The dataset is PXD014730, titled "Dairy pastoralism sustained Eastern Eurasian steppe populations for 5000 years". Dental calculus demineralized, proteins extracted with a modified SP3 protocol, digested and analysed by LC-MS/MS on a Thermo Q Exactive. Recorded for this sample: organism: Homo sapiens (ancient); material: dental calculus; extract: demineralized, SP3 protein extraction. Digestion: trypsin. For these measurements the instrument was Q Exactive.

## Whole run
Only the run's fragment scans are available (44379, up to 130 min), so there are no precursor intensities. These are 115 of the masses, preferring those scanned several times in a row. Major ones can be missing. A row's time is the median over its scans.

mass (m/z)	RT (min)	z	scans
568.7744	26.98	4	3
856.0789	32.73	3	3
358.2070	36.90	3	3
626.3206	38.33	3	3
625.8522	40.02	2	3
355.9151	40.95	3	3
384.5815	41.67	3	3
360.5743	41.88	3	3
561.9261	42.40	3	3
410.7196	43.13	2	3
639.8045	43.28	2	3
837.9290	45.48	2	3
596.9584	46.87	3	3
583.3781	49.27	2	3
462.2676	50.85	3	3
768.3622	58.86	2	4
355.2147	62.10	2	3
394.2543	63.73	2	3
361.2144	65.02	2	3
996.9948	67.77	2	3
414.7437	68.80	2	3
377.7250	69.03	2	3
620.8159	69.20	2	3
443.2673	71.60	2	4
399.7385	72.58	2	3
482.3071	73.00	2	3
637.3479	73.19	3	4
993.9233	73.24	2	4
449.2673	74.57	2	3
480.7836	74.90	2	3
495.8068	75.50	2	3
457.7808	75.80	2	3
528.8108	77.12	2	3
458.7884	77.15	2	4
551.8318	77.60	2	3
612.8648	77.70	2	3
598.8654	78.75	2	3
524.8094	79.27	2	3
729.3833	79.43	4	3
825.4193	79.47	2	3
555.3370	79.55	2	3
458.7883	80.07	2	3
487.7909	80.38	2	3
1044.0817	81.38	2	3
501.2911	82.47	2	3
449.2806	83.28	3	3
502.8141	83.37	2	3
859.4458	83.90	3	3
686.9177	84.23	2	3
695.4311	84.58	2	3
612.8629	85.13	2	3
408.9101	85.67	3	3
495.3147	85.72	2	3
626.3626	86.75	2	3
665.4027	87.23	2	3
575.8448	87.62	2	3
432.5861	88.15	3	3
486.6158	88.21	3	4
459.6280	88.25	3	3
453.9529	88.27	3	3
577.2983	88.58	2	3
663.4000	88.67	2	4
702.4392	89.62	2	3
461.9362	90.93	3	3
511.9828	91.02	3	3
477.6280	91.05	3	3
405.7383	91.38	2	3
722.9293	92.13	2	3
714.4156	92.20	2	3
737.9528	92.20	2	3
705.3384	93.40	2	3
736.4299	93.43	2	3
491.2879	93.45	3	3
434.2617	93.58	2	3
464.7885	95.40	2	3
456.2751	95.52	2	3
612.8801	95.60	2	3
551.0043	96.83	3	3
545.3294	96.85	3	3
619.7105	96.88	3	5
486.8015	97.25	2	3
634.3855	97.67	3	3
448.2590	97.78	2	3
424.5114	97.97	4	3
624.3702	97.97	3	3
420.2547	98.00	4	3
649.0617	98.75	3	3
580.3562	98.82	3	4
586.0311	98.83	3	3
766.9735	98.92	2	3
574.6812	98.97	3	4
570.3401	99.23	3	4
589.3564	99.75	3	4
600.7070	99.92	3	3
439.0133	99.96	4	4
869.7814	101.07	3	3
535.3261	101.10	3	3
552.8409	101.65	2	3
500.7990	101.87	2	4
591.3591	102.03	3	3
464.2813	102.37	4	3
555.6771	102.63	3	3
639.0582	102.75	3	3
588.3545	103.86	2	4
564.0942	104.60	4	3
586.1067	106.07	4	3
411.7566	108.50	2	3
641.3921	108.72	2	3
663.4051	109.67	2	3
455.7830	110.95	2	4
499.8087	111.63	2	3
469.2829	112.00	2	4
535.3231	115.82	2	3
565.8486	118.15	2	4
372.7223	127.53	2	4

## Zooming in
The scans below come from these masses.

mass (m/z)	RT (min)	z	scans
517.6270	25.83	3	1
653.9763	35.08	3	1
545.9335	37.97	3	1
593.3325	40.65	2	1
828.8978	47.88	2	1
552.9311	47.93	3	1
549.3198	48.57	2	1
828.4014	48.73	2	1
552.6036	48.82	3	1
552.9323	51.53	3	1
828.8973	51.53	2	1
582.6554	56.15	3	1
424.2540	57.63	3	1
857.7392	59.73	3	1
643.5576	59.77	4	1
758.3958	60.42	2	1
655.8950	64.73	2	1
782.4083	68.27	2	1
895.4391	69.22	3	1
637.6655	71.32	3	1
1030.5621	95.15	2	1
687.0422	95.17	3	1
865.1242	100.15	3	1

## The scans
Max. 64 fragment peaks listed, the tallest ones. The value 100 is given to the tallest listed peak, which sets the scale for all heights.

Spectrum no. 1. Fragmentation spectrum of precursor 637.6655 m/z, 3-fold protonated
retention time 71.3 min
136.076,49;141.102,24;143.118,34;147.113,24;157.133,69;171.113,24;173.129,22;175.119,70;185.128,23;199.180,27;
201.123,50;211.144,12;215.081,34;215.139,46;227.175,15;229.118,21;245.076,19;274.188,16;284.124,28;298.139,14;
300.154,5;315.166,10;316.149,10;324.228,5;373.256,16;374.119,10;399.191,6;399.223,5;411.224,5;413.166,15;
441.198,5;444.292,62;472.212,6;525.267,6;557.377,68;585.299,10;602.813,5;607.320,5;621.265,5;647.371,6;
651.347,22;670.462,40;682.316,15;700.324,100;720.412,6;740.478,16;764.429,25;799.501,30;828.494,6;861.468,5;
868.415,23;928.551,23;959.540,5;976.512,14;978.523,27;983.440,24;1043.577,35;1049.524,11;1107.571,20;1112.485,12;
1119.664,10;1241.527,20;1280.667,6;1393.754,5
Labelled peaks: y1 +R 175.12, y2 +V 274.19, y3 +V 373.26, y4 +A 444.29, y5 +L 557.38, y6 +L 670.46, y7 +E 799.50, y8 +E 928.55, y9 +D 1043.58, b4 472.21, b5 +L 585.30, b6 +D 700.32, b7 2+ +P 399.19, b8 +A 868.42, b9 +D 983.44, b10 +E 1112.49, b11 +E 1241.53, b11 2+ 621.27, b6-H2O 682.32, internal-AV-CO 143.12, internal-LA-CO 157.13, internal-AV 171.11, internal-LA 185.13, internal-LL-CO 199.18, internal-LD-CO 201.12, internal-LL 227.18, internal-LD 229.12, internal-DE 245.08, internal-DPA 284.12, internal-GEL 300.15, internal-DEE 374.12, internal-PADE 413.17
Candidate peptides:
1) ERGELDPADEELLAVVR (confidence 0.99)

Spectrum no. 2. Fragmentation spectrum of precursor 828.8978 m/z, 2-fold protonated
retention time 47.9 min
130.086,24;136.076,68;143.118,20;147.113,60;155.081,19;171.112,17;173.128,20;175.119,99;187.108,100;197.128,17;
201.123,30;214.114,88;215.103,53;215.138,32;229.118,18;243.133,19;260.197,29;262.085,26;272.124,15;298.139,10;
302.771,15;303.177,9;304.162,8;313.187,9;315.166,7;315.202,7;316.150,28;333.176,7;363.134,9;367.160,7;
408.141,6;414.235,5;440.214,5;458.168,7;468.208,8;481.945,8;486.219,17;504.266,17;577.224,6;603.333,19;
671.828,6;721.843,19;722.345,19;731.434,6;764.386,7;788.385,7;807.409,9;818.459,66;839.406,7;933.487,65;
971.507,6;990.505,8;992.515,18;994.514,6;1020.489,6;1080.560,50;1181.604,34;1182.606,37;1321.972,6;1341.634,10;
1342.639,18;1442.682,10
Labelled peaks: y1 +K 147.11, y2 +L 260.20, y4 +DE 504.27, y5 +V 603.33, y6 +K 731.43, y7 +S 818.46, y8 +N[Deamidated] 933.49, y9 +F 1080.56, y10 +T 1181.60, y11 +C[Carbamidomethyl] 1341.63, y12 +T 1442.68, y12 2+ 721.84, b2 +DV 215.10, b3 +T 316.15, b5 +C[Carbamidomethyl]T 577.22, y1-NH3 130.09, b3-H2O 298.14, b4-H2O 458.17, a2 187.11, internal-VT-CO 173.13, internal-VT 201.12, internal-EL-CO 215.14, internal-EL 243.13, internal-TC[Carbamidomethyl] 262.09, internal-SKV 315.20, internal-TC[Carbamidomethyl]T 363.13, y12 2+ 13C 722.35, y10 13C 1182.61
Candidate peptides:
1) DVTC[Carbamidomethyl]TFN[Deamidated]SKVDELK (confidence 0.99)

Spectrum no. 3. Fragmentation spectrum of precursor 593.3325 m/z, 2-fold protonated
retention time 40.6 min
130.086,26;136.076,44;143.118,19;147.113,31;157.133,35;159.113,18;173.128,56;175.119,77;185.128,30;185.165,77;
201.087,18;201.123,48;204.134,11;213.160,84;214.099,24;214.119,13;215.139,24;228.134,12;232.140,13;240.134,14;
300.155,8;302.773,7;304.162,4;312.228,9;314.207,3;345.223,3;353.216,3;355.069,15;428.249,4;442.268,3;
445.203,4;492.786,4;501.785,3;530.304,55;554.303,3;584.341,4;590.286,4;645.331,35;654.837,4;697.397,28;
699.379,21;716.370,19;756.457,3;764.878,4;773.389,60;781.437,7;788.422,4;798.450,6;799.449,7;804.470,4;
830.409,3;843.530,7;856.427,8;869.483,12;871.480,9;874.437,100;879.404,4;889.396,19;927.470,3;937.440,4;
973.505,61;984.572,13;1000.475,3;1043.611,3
Labelled peaks: y1 +R 175.12, y2 +G 232.14, y3 +L 345.22, y5 +GQ 530.30, y6 +N[Deamidated] 645.33, y7 +A 716.37, y8 +G 773.39, y9 +T 874.44, y10 +V 973.51, b2 +VL 213.16, b3 +V 312.23, y9-H2O 856.43, a2 185.17, internal-VT-CO 173.13, internal-VT 201.12, internal-LVT 314.21
Candidate peptides:
1) VLVTGAN[Deamidated]GQLGR (confidence 0.99)

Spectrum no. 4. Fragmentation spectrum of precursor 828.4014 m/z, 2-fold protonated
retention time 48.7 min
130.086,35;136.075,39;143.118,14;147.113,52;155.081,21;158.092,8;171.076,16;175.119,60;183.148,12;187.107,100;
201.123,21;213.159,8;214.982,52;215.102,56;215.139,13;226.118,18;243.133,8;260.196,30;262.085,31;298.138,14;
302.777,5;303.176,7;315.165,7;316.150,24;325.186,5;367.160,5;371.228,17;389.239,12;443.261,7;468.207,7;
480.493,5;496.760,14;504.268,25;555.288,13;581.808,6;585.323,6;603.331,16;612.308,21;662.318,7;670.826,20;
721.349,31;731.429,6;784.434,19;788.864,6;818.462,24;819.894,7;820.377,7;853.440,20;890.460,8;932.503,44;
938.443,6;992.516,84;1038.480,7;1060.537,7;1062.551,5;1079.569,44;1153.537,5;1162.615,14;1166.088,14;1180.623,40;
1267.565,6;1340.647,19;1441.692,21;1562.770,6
Compared with scan 2, the neutral mass is about 0.99 Da lighter. The peaks in common include scan 2's b2, b3, y1, y2, y4, y5, y6 and y7. Shifted by that mass: that scan's y8 to 932.50, y9 to 1079.57, y10 to 1180.62, y11 to 1340.65, y12 to 1441.69.
Labelled peaks: y1 +K 147.11, y2 +L 260.20, y3 +E 389.24, y4 +D 504.27, y5 +V 603.33, y6 +K 731.43, y7 +S 818.46, y8 +N 932.50, y9 +F 1079.57, y10 +T 1180.62, y11 +C[Carbamidomethyl] 1340.65, y11 2+ 670.83, y12 +T 1441.69, y12 2+ 721.35, b2 +DV 215.10, b3 +T 316.15, b11 1267.57, y1-NH3 130.09, y3-H2O 371.23, y5-H2O 585.32, y9-NH3 1062.55, y10-H2O 1162.62, y10-H2O 2+ 581.81, y11-NH3 2+ 662.32, b3-H2O 298.14, a2 187.11, precursor-NH3 2+ 819.89, internal-VT 201.12, internal-EL-CO 215.14, internal-EL 243.13, internal-TC[Carbamidomethyl] 262.09
Candidate peptides:
1) DVTC[Carbamidomethyl]TFNSKVDELK (confidence 0.99)

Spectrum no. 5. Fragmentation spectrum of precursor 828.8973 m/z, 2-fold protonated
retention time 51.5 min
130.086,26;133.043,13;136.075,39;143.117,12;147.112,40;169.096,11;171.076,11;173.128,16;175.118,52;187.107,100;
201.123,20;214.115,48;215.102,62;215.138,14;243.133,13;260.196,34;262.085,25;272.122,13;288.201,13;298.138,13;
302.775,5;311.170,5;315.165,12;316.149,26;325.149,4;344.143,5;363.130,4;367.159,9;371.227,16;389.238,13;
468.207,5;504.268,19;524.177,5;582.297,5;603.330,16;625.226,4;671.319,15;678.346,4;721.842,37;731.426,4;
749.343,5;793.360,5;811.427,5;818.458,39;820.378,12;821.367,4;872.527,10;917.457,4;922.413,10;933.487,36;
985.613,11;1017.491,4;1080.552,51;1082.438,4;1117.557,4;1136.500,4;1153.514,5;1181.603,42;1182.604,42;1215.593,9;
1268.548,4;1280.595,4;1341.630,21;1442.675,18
The same precursor as scan 2, but 4 min later. Recurring here: scan 2's y6, y7, y8, y9, y10, y11, y12 and y12 2+.
Labelled peaks: y1 +K 147.11, y2 +L 260.20, y3 +E 389.24, y4 +D 504.27, y5 +V 603.33, y6 +K 731.43, y7 +S 818.46, y8 +N[Deamidated] 933.49, y9 +F 1080.55, y10 +T 1181.60, y11 +C[Carbamidomethyl] 1341.63, y11 2+ 671.32, y12 +T 1442.68, y12 2+ 721.84, b2 +DV 215.10, b3 +T 316.15, b10 1153.51, b11 +D 1268.55, y1-NH3 130.09, y3-H2O 371.23, y10-H2O 2+ 582.30, b3-H2O 298.14, a2 187.11, precursor-NH3 2+ 820.38, internal-VT-CO 173.13, internal-VT 201.12, internal-EL-CO 215.14, internal-EL 243.13, internal-TC[Carbamidomethyl] 262.09, internal-VDE 344.14, internal-TC[Carbamidomethyl]T 363.13, internal-C[Carbamidomethyl]TFN[Deamidated] 524.18, C(cam) immonium 133.04, y10 13C 1182.60
Candidate peptides:
1) DVTC[Carbamidomethyl]TFN[Deamidated]SKVDELK (confidence 0.99)

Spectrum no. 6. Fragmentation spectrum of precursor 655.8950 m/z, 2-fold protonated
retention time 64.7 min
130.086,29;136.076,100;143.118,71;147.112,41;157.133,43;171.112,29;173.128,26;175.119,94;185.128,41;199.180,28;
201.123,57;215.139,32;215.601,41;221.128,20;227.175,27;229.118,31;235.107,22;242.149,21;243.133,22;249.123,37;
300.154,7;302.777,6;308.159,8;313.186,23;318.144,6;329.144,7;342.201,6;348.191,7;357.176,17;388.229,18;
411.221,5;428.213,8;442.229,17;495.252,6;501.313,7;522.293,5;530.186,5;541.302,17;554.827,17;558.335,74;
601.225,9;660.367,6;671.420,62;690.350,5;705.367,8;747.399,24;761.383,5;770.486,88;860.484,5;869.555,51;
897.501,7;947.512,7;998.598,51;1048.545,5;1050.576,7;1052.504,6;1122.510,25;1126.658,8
Labelled peaks: y1 +R 175.12, y4 +GGV 388.23, y5 +I 501.31, y6 +G 558.34, y7 +L 671.42, y8 +V 770.49, y9 +V 869.56, y10 +E 998.60, y11 +Q 1126.66, b2 +LA 185.13, b3 +Q 313.19, b4 +E 442.23, b5 +V 541.30, y11-H2O 2+ 554.83, a2 157.13, internal-LG-CO 143.12, internal-LG 171.11, internal-EV-CO 201.12, internal-EV 229.12, internal-AQE 329.14, internal-QEV 357.18, internal-AQEV 428.21
Candidate peptides:
1) LAQEVVLGIGGVR (confidence 0.99)

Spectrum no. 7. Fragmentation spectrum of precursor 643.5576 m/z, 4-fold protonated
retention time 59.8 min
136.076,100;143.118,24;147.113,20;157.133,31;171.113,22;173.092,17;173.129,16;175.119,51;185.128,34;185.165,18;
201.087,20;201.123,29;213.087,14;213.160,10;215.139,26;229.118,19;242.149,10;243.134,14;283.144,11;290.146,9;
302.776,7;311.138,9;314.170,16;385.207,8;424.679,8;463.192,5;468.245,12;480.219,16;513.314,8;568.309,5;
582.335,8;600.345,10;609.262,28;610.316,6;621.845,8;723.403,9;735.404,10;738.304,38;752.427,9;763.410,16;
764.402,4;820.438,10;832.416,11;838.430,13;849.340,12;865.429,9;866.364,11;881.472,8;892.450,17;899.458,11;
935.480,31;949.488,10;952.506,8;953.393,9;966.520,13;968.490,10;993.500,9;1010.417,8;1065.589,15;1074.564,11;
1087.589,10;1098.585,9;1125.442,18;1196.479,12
Labelled peaks: y1 +R 175.12, y2 +D 290.15, y3 +W[Trp->Kynurenin] 480.22, y4 +E 609.26, y5 +E 738.30, y6 +Q 866.36, y7 +S 953.39, y8 +G 1010.42, y9 +D 1125.44, y10 +A 1196.48, b2 +IA 185.13, b3 +E 314.17, b9 966.52, b10 +V 1065.59, y3-NH3 463.19, y6-NH3 849.34, y6-H2O 2+ 424.68, a2 157.13, internal-AE-CO 173.09, internal-AE 201.09, internal-EL-CO 215.14, internal-EL 243.13, internal-YF-CO 283.14, internal-YF 311.14, internal-AELA 385.21, Y immonium 136.08
Candidate peptides:
1) IAELAKPENVYFADGSQEEW[Trp->Kynurenin]DR (confidence 0.90)

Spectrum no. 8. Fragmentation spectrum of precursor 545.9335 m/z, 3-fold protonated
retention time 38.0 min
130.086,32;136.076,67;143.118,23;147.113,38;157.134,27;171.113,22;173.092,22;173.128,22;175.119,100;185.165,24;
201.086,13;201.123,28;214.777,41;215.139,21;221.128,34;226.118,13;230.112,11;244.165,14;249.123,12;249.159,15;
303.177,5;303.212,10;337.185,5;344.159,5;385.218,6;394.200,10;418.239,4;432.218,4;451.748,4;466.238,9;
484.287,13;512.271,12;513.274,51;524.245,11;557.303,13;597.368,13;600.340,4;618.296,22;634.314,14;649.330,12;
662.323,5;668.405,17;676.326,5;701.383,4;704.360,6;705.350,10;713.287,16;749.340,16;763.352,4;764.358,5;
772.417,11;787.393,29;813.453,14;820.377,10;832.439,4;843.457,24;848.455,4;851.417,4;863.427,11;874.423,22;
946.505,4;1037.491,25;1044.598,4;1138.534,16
Labelled peaks: y1 +R 175.12, y2 +K 303.21, y6 787.39, y6 2+ 394.20, y7 +S 874.42, y8 +Y 1037.49, y9 +T 1138.53, y10 2+ +P 618.30, b2 +EA 201.09, a2 173.09, Y immonium 136.08
Candidate peptides:
1) EASLPTYSPEEEKR (confidence 0.95)

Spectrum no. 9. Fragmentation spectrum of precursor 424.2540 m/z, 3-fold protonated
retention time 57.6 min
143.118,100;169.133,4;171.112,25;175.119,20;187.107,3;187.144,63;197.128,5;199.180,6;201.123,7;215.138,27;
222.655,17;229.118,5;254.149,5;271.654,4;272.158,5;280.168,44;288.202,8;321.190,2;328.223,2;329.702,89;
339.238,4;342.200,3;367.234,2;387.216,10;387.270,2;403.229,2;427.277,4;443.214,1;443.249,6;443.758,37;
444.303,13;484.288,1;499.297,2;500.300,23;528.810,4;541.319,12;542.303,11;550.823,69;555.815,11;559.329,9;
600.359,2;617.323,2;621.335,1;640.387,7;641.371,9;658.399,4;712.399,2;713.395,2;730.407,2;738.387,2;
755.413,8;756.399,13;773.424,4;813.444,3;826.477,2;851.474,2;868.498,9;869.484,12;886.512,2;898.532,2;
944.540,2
Labelled peaks: y1 +R 175.12, y2 +L 288.20, y3 +R 444.30, y3 2+ 222.66, y4 +D 559.33, y4 2+ 280.17, y5 +V 658.40, y5 2+ 329.70, y6 +D 773.42, y6 2+ 387.22, y7 +L 886.51, y7 2+ 443.76, y8 2+ +L 500.30, y9 2+ +T 550.82, y10 2+ +V 600.36, b2 +AV 171.11, b3 +T 272.16, y3-NH3 427.28, y4-H2O 541.32, y4-NH3 542.30, y4-NH3 2+ 271.65, y5-H2O 640.39, y5-NH3 641.37, y5-NH3 2+ 321.19, y6-H2O 755.41, y6-NH3 756.40, y7-H2O 868.50, y7-NH3 869.48, b3-H2O 254.15, b4-H2O 367.23, a2 143.12, internal-TL-CO 187.14, internal-TL-H2O 197.13, internal-VT 201.12, internal-TL 215.14, internal-LD 229.12, internal-TLL 328.22, internal-LLD 342.20, internal-LDVD 443.21, internal-TLLD 443.25, internal-VDRL 484.29
Candidate peptides:
1) AVTLLDVDRLR (confidence 0.99)

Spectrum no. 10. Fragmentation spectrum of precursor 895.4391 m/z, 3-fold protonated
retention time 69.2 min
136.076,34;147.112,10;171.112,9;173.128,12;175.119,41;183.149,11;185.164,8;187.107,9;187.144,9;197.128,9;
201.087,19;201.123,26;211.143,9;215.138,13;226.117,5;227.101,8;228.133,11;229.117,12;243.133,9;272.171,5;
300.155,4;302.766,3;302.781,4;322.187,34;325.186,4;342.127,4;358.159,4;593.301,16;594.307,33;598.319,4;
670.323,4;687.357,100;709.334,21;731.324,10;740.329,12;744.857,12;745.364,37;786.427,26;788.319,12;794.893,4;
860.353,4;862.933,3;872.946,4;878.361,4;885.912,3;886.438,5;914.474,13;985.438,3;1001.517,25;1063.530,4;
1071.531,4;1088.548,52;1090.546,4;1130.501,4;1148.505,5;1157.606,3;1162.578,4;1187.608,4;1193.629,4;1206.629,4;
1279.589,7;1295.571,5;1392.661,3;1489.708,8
Labelled peaks: y1 +R 175.12, y6 687.36, y7 +V 786.43, y8 +Q 914.47, y9 +S 1001.52, y10 +S 1088.55, y11 +V 1187.61, y11 2+ 594.31, b2 +EV 229.12, b3 +E 358.16, b9 985.44, b10 +Y 1148.51, b11 +F 1295.57, b16 2+ 885.91, y6-NH3 670.32, y10-NH3 1071.53, b10-H2O 1130.50, b13-H2O 2+ 740.33, a2 201.12, internal-VS 187.11, internal-VP 197.13, internal-EA 201.09, internal-PAG 226.12, internal-PE 227.10, internal-QV 228.13, internal-VEA 300.16, internal-QVP 325.19, internal-PED 342.13, Y immonium 136.08
Candidate peptides:
1) EVEASKPEDYFTTVSSQVPAGTWR (confidence 0.99)

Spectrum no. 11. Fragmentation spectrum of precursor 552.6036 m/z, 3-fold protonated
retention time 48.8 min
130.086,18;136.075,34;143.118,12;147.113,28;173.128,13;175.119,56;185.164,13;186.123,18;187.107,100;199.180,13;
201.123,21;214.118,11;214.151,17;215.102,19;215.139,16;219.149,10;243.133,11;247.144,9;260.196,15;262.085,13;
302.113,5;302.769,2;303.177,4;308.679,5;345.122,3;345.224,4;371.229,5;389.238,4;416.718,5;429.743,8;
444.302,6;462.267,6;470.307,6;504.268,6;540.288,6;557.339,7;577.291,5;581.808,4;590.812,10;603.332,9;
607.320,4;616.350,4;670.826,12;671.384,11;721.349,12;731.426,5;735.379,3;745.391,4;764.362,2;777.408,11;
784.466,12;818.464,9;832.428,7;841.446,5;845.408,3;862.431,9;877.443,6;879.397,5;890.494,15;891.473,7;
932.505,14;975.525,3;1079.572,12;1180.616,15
Same neutral mass as scan 4, at another charge and at about the same time. The peaks in common include scan 4's y5, y6, y7, y8, y9, y10, y11 2+ and y12 2+.
Labelled peaks: y1 +K 147.11, y2 +L 260.20, y3 +E 389.24, y4 +D 504.27, y5 +V 603.33, y6 +K 731.43, y7 +S 818.46, y8 +N 932.51, y9 +F 1079.57, y9 2+ 540.29, y10 +T 1180.62, y10 2+ 590.81, y11 2+ +C[Carbamidomethyl] 670.83, y12 2+ +T 721.35, b2 +DV 215.10, y1-NH3 130.09, y3-H2O 371.23, y10-H2O 2+ 581.81, a2 187.11, internal-VT-CO 173.13, internal-VT 201.12, internal-EL-CO 215.14, internal-EL 243.13, internal-TC[Carbamidomethyl] 262.09
Candidate peptides:
1) DVTC[Carbamidomethyl]TFNSKVDELK (confidence 0.99)

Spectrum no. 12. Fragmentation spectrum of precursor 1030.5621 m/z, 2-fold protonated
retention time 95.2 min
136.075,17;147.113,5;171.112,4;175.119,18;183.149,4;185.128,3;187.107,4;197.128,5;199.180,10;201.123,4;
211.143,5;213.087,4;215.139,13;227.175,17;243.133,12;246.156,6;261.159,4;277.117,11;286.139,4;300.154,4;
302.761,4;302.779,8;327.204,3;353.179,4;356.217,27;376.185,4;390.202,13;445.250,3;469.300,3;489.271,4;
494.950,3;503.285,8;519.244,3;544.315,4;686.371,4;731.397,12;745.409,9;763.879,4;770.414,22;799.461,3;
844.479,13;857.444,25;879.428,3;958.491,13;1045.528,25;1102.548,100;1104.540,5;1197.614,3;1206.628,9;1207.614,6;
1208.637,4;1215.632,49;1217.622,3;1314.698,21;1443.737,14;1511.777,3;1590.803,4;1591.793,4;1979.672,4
Labelled peaks: y1 +R 175.12, y2 +A 246.16, y4 +AQ 445.25, y5 +V 544.32, y7 +PE 770.41, y8 +S 857.44, y9 +T 958.49, y10 +S 1045.53, y11 +G 1102.55, y12 +I 1215.63, y13 +V 1314.70, y14 +E 1443.74, y15 +F 1590.80, b2 +LL 227.18, b3 +E 356.22, b4 +L 469.30, b6 +FE 745.41, b7 +V 844.48, y12-H2O 1197.61, a2 199.18, internal-IG 171.11, internal-LE-CO 215.14, internal-LE 243.13, internal-LF 261.16, internal-FE 277.12, internal-TSP 286.14, internal-EVA 300.15, internal-FEV 376.19, internal-ELF 390.20, internal-LFEV 489.27, internal-LELF 503.29, internal-ELFE 519.24, y15 13C 1591.79
Candidate peptides:
1) LLELFEVIGSTSPEVAQAR isolated at M+1 (confidence 0.99)

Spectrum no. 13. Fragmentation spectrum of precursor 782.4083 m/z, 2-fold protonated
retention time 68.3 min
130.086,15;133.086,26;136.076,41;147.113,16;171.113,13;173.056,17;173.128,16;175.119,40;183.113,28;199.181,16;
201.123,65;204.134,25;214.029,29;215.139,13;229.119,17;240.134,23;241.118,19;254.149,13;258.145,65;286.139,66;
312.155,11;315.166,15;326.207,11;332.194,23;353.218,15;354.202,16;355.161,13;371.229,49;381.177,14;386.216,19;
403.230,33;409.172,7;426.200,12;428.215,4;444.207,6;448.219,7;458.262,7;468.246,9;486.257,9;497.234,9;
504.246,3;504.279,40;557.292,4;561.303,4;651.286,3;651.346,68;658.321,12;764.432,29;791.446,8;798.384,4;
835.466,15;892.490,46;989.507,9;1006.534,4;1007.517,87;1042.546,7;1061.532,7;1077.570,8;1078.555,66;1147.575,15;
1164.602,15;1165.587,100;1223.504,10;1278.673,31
Labelled peaks: y1 +K 147.11, y2 +G 204.13, y3 +Q 332.19, y4 +A 403.23, y5 +T 504.28, y6 +F 651.35, y7 +I 764.43, y8 +A 835.47, y9 +G 892.49, y10 +N[Deamidated] 1007.52, y11 +A 1078.56, y12 +S 1165.59, y13 +L 1278.67, b2 +GD 173.06, b3 +L 286.14, b5 +LS 486.26, b6 +A 557.29, y1-NH3 130.09, y3-NH3 315.17, y10-H2O 989.51, y11-NH3 1061.53, y12-H2O 1147.58, b5-H2O 468.25, a3 258.15, a5 458.26, internal-LS-CO 173.13, internal-LS-H2O 183.11, internal-LS 201.12, internal-DL 229.12, internal-FTAQ 448.22
Candidate peptides:
1) GDLLSAN[Deamidated]GAIFTAQGK (confidence 0.99)

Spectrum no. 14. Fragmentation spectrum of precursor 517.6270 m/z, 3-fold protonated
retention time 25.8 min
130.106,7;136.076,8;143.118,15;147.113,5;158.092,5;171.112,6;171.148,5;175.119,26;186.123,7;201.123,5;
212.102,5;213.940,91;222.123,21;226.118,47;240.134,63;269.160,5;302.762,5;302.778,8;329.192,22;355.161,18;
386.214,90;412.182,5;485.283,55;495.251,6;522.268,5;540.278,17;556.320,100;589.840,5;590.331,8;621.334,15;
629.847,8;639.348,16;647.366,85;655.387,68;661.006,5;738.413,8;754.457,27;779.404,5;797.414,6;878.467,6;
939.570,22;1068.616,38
Labelled peaks: y1 +R 175.12, y3 +PG 329.19, y4 +G 386.21, y5 +V 485.28, y6 +A 556.32, y7 +V 655.39, y8 +V 754.46, y10 +GK 939.57, y11 +E 1068.62, y13 2+ +PQ 647.37, b7 797.41, y1-NH3 158.09, y12-H2O 2+ 589.84, y12-NH3 2+ 590.33, b2-H2O 240.13, b7-H2O 779.40, b8-H2O 878.47, internal-VA-CO 143.12, internal-VA 171.11, internal-GK 186.12, internal-GPG 212.10, internal-PQ 226.12, internal-PQE 355.16, internal-PQEG 412.18, internal-PQEGK 540.28, internal-PQEGKV 639.35
Candidate peptides:
1) EKPQEGKVVAVGPGR (confidence 0.99)

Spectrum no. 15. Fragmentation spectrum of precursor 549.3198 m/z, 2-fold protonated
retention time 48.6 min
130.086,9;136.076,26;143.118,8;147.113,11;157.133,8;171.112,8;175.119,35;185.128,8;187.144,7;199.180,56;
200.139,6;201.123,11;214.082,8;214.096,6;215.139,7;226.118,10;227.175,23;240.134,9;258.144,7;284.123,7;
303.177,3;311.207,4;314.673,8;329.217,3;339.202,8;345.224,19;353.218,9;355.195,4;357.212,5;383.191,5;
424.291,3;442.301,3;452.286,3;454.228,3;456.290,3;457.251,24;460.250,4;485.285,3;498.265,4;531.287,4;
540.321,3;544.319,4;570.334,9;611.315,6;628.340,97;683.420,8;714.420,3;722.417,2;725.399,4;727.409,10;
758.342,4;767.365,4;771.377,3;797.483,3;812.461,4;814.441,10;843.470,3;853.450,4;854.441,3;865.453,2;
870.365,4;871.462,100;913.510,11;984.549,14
Labelled peaks: y1 +R 175.12, y3 +VA 345.22, y4 +D 460.25, y5 +A 531.29, y6 +P 628.34, y6 2+ 314.67, y7 +V 727.41, y8 +S 814.44, y9 +G 871.46, y10 +L 984.55, b2 +LL 227.18, y6-NH3 611.32, y9-H2O 853.45, y9-NH3 854.44, b4-H2O 353.22, b5-H2O 452.29, a2 199.18, internal-LG-CO 143.12, internal-LG 171.11, internal-LGS-H2O 240.13, internal-LGS 258.14, internal-PAD 284.12, internal-SVPA 355.20, internal-LGSV 357.21, internal-VPAD 383.19, internal-PADVA 454.23
Candidate peptides:
1) LLGSVPADVAR (confidence 0.99)

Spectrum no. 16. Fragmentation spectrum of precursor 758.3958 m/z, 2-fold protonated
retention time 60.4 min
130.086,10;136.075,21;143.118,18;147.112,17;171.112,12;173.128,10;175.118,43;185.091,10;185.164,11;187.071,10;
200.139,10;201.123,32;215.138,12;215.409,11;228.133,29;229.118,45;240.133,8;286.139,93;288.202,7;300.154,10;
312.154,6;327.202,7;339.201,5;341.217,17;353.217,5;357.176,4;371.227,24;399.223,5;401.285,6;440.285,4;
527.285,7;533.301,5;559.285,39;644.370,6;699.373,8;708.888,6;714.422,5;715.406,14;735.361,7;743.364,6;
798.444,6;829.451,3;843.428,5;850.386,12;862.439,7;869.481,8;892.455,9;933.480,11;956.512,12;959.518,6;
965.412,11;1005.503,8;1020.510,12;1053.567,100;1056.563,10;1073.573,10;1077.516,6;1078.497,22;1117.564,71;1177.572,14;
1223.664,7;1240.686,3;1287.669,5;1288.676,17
Labelled peaks: y1 +R 175.12, y2 +L 288.20, y3 +L 401.29, y5 +NE 644.37, y7 +MS 862.44, y8 +A 933.48, y9 +S 1020.51, y10 +P 1117.56, y10 2+ 559.29, y12 +GL 1287.67, b2 +VE 229.12, b3 +G 286.14, b4 +L 399.22, a2 201.12, a4 371.23, internal-EGL 300.15, internal-NEL 357.18
Candidate peptides:
1) VEGLPSAMSNELLR (confidence 0.99)

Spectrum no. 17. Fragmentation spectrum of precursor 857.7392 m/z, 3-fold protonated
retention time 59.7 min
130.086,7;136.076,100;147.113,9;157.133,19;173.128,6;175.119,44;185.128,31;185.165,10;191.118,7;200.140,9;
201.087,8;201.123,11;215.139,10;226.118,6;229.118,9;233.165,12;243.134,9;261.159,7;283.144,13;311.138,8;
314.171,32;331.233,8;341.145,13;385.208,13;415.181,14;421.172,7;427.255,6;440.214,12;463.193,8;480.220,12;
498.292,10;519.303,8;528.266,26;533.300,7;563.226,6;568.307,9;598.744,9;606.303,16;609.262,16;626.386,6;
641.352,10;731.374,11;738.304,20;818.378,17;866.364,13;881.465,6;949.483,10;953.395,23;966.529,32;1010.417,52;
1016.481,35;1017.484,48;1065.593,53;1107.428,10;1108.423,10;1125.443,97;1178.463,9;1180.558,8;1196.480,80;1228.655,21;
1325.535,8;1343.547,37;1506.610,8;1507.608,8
Same neutral mass as scan 7, in a different charge state and at about the same time. The peaks in common include that scan's y3, y4, y5, y6, y7, y8, y9 and y10.
Labelled peaks: y1 +R 175.12, y3 +W[Trp->Kynurenin]D 480.22, y4 +E 609.26, y5 +E 738.30, y6 +Q 866.36, y7 +S 953.40, y8 +G 1010.42, y9 +D 1125.44, y9 2+ 563.23, y10 +A 1196.48, y10 2+ 598.74, y11 +F 1343.55, y12 +Y 1506.61, b2 +IA 185.13, b3 +E 314.17, b4 +L 427.26, b5 +A 498.29, b6 +K 626.39, b9 +PEN 966.53, b10 +V 1065.59, b10 2+ 533.30, b11 +Y 1228.66, y3-NH3 463.19, y9-H2O 1107.43, y9-NH3 1108.42, y10-H2O 1178.46, y11-H2O 1325.54, a2 157.13, internal-AK 200.14, internal-AE 201.09, internal-EL-CO 215.14, internal-EL 243.13, internal-YF-CO 283.14, internal-YF 311.14, internal-PEN 341.15, internal-AELA 385.21, internal-PENV 440.21, Y immonium 136.08, y12 13C 1507.61
Candidate peptides:
1) IAELAKPENVYFADGSQEEW[Trp->Kynurenin]DR (confidence 0.90)

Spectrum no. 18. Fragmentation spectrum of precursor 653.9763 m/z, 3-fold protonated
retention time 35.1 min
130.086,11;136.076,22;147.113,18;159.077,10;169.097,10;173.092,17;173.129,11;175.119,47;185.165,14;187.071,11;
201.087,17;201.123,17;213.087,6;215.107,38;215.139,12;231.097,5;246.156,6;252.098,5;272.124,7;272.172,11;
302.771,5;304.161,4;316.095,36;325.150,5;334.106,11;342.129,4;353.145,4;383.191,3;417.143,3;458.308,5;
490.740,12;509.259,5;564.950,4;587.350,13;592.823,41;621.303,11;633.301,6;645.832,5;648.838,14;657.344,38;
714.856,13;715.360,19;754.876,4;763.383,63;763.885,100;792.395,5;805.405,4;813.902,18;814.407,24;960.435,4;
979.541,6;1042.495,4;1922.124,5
Labelled peaks: y1 +R 175.12, y4 +ALV 458.31, y5 +E 587.35, y10 2+ 592.82, y11 2+ +E 657.34, y12 2+ +D 714.86, y13 2+ +P 763.38, y14 2+ +T 813.90, b2 +EG 187.07, b3 +M[Oxidation] 334.11, y13-NH3 2+ 754.88, b3-H2O 316.10, b4-H2O 417.14, a2 159.08, internal-EA-CO 173.09, internal-EA 201.09, internal-PD 213.09, internal-PDE 342.13, y12 2+ 13C 715.36, y13 2+ 13C 763.89, y14 2+ 13C 814.41
Candidate peptides:
1) EGM[Oxidation]TPDEPQRTDEALVR (confidence 0.99)

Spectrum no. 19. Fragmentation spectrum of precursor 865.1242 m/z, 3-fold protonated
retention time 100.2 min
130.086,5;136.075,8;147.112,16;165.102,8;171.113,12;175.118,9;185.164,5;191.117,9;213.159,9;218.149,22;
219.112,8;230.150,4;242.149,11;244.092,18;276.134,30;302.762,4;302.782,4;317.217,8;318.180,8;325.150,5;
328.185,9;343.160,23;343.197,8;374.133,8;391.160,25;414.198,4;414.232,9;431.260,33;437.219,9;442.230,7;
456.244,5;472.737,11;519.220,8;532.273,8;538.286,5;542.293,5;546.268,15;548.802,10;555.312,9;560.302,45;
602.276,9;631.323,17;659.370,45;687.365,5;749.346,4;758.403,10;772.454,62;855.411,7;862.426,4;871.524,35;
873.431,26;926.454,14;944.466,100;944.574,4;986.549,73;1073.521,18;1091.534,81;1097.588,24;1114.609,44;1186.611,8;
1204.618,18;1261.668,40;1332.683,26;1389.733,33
Labelled peaks: y1 +K 147.11, y2 +A 218.15, y3 +V 317.22, y4 +N 431.26, y5 +E 560.30, y6 +V 659.37, y7 +L 772.45, y8 +V 871.52, y9 +D 986.55, y10 +Q 1114.61, y11 +F 1261.67, y13 +GA 1389.73, b3 +AGL 242.15, b4 +T 343.20, b7 +KTD 687.37, b8 +A 758.40, b9 +D 873.43, b9 2+ 437.22, b10 +A 944.47, b10 2+ 472.74, b11 +F 1091.53, b11 2+ 546.27, b12 +L 1204.62, b13 2+ +G 631.32, b14 +A 1332.68, y1-NH3 130.09, y4-NH3 414.23, y5-H2O 542.29, y10-NH3 1097.59, y10-H2O 2+ 548.80, b6-NH3 555.31, b9-H2O 855.41, b10-H2O 926.45, b11-H2O 1073.52, b12-H2O 1186.61, internal-GL 171.11, internal-VL-CO 185.16, internal-AF-CO 191.12, internal-VL 213.16, internal-AF 219.11, internal-TK 230.15, internal-QD 244.09, internal-FQ 276.13, internal-FLG 318.18, internal-DVL 328.19, internal-QDV 343.16, internal-FQD 391.16, internal-ENVA 414.20, internal-VENV 442.23, internal-QDVL 456.24
Candidate peptides:
1) AGLTKTDADAFLGAFQDVLVENVAK (confidence 0.99)

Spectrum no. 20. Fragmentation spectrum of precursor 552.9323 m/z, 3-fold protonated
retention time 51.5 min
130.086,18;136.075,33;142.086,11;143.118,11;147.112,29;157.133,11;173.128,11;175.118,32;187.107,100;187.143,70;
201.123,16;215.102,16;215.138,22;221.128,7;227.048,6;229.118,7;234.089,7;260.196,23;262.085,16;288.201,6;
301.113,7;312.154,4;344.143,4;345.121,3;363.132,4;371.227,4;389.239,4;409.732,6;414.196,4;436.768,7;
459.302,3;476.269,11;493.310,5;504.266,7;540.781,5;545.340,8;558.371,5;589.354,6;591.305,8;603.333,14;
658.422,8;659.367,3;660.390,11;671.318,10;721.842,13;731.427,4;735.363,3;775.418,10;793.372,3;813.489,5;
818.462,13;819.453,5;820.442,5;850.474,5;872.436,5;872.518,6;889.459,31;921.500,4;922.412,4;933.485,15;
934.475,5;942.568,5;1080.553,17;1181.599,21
The same neutral mass as scan 5, at another charge and at about the same time. Recurring here: scan 5's y5, y6, y7, y8, y9, y10, y11 2+ and y12 2+.
Labelled peaks: y1 +K 147.11, y2 +L 260.20, y3 +E 389.24, y4 +D 504.27, y5 +V 603.33, y6 +K 731.43, y7 +S 818.46, y7 2+ 409.73, y8 +N[Deamidated] 933.49, y9 +F 1080.55, y9 2+ 540.78, y10 +T 1181.60, y10 2+ 591.31, y11 2+ +C[Carbamidomethyl] 671.32, y12 2+ +T 721.84, b2 +DV 215.10, y1-NH3 130.09, y3-H2O 371.23, a2 187.11, internal-VT-CO 173.13, internal-VT 201.12, internal-TC[Carbamidomethyl]-CO 234.09, internal-TC[Carbamidomethyl] 262.09, internal-VDE 344.14, internal-TC[Carbamidomethyl]T-H2O 345.12, internal-TC[Carbamidomethyl]T 363.13
Candidate peptides:
1) DVTC[Carbamidomethyl]TFN[Deamidated]SKVDELK (confidence 0.99)

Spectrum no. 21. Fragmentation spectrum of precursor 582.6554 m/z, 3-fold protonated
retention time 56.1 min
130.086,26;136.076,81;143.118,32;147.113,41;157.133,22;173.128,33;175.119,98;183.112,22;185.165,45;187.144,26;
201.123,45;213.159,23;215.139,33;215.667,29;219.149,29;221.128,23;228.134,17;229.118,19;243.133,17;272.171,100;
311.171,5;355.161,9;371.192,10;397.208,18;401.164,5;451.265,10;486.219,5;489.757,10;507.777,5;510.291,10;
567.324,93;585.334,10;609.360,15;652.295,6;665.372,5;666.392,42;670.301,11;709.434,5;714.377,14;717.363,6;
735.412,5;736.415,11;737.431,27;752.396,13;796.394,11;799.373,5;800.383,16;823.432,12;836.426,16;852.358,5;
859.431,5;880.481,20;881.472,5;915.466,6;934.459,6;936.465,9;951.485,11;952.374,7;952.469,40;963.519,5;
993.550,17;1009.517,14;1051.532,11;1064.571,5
Labelled peaks: y1 +K 147.11, y3 +YS 397.21, y4 +I 510.29, y5 +V 609.36, y8 +GDV 880.48, y9 +E 1009.52, b5 567.32, b6 +V 666.39, b7 +A 737.43, y1-NH3 130.09, a7 709.43, internal-GDVV 371.19, internal-EGDV 401.16, Y immonium 136.08
Candidate peptides:
1) RVPVDVAEGDVVIYSK (confidence 0.99)

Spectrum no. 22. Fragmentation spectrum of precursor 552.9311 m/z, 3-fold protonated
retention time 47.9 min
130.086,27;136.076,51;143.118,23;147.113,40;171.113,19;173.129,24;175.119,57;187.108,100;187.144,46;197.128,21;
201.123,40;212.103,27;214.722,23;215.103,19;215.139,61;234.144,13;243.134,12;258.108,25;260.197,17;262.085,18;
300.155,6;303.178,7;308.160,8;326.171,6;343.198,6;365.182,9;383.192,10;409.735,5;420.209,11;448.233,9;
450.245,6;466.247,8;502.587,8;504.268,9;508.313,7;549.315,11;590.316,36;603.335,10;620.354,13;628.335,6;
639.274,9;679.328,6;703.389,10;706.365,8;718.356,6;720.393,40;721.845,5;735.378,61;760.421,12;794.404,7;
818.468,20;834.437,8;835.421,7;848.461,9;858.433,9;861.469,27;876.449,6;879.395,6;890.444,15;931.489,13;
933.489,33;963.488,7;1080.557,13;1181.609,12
The same precursor as scan 20, but 4 min earlier. Recurring here: scan 20's y4, y5, y7, y7 2+, y8, y9, y10 and y12 2+.
Labelled peaks: y1 +K 147.11, y2 +L 260.20, y4 +DE 504.27, y5 +V 603.34, y7 +SK 818.47, y7 2+ 409.74, y8 +N[Deamidated] 933.49, y9 +F 1080.56, y10 +T 1181.61, y12 2+ +TC[Carbamidomethyl] 721.85, b2 +DV 215.10, y1-NH3 130.09, a2 187.11, internal-KVD 343.20
Candidate peptides:
1) DVTC[Carbamidomethyl]TFN[Deamidated]SKVDELK (confidence 0.99)

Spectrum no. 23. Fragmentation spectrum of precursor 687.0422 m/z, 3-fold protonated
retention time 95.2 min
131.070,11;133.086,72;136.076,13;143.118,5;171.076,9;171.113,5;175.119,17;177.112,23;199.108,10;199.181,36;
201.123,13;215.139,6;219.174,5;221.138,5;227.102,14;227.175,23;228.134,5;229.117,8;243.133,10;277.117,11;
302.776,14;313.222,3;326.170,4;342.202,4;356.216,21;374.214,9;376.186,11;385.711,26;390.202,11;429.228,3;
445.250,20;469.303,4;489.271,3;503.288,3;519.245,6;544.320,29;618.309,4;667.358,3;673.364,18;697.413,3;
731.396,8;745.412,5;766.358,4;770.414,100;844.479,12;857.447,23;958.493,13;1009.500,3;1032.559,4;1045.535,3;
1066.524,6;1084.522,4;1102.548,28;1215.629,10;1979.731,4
Labelled peaks: y1 +R 175.12, y3 +QA 374.21, y4 +A 445.25, y5 +V 544.32, y6 +E 673.36, y7 +P 770.41, y7 2+ 385.71, y8 +S 857.45, y8 2+ 429.23, y9 +T 958.49, y10 +S 1045.54, y11 +G 1102.55, y12 +I 1215.63, b2 +LL 227.18, b3 +E 356.22, b4 +L 469.30, b6 +FE 745.41, b7 +V 844.48, a2 199.18, internal-IG-CO 143.12, internal-IG 171.11, internal-PE-CO 199.11, internal-EV-CO 201.12, internal-LE-CO 215.14, internal-PE 227.10, internal-EV 229.12, internal-LE 243.13, internal-FE 277.12, internal-PEV 326.17, internal-EVI 342.20, internal-FEV 376.19, internal-ELF 390.20, internal-LFEV 489.27, internal-LELF 503.29, internal-ELFE 519.25
Candidate peptides:
1) LLELFEVIGSTSPEVAQAR (confidence 0.99)

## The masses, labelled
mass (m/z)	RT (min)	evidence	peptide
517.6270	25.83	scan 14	EKPQEGKVVAVGPGR
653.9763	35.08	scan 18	EGM[Oxidation]TPDEPQRTDEALVR
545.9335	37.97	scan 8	EASLPTYSPEEEKR
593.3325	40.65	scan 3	VLVTGAN[Deamidated]GQLGR
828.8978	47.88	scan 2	DVTC[Carbamidomethyl]TFN[Deamidated]SKVDELK
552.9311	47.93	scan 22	DVTC[Carbamidomethyl]TFN[Deamidated]SKVDELK
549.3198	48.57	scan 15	LLGSVPADVAR
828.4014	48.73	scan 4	DVTC[Carbamidomethyl]TFNSKVDELK
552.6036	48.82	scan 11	DVTC[Carbamidomethyl]TFNSKVDELK
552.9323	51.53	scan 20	DVTC[Carbamidomethyl]TFN[Deamidated]SKVDELK
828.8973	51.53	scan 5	DVTC[Carbamidomethyl]TFN[Deamidated]SKVDELK
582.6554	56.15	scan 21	RVPVDVAEGDVVIYSK
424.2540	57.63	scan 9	AVTLLDVDRLR
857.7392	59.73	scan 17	IAELAKPENVYFADGSQEEW[Trp->Kynurenin]DR
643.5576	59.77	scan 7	IAELAKPENVYFADGSQEEW[Trp->Kynurenin]DR
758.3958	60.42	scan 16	VEGLPSAMSNELLR
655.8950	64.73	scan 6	LAQEVVLGIGGVR
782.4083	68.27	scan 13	GDLLSAN[Deamidated]GAIFTAQGK
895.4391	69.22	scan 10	EVEASKPEDYFTTVSSQVPAGTWR
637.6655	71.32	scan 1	ERGELDPADEELLAVVR
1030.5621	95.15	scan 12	LLELFEVIGSTSPEVAQAR isolated at M+1
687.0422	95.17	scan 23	LLELFEVIGSTSPEVAQAR
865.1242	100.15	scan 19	AGLTKTDADAFLGAFQDVLVENVAK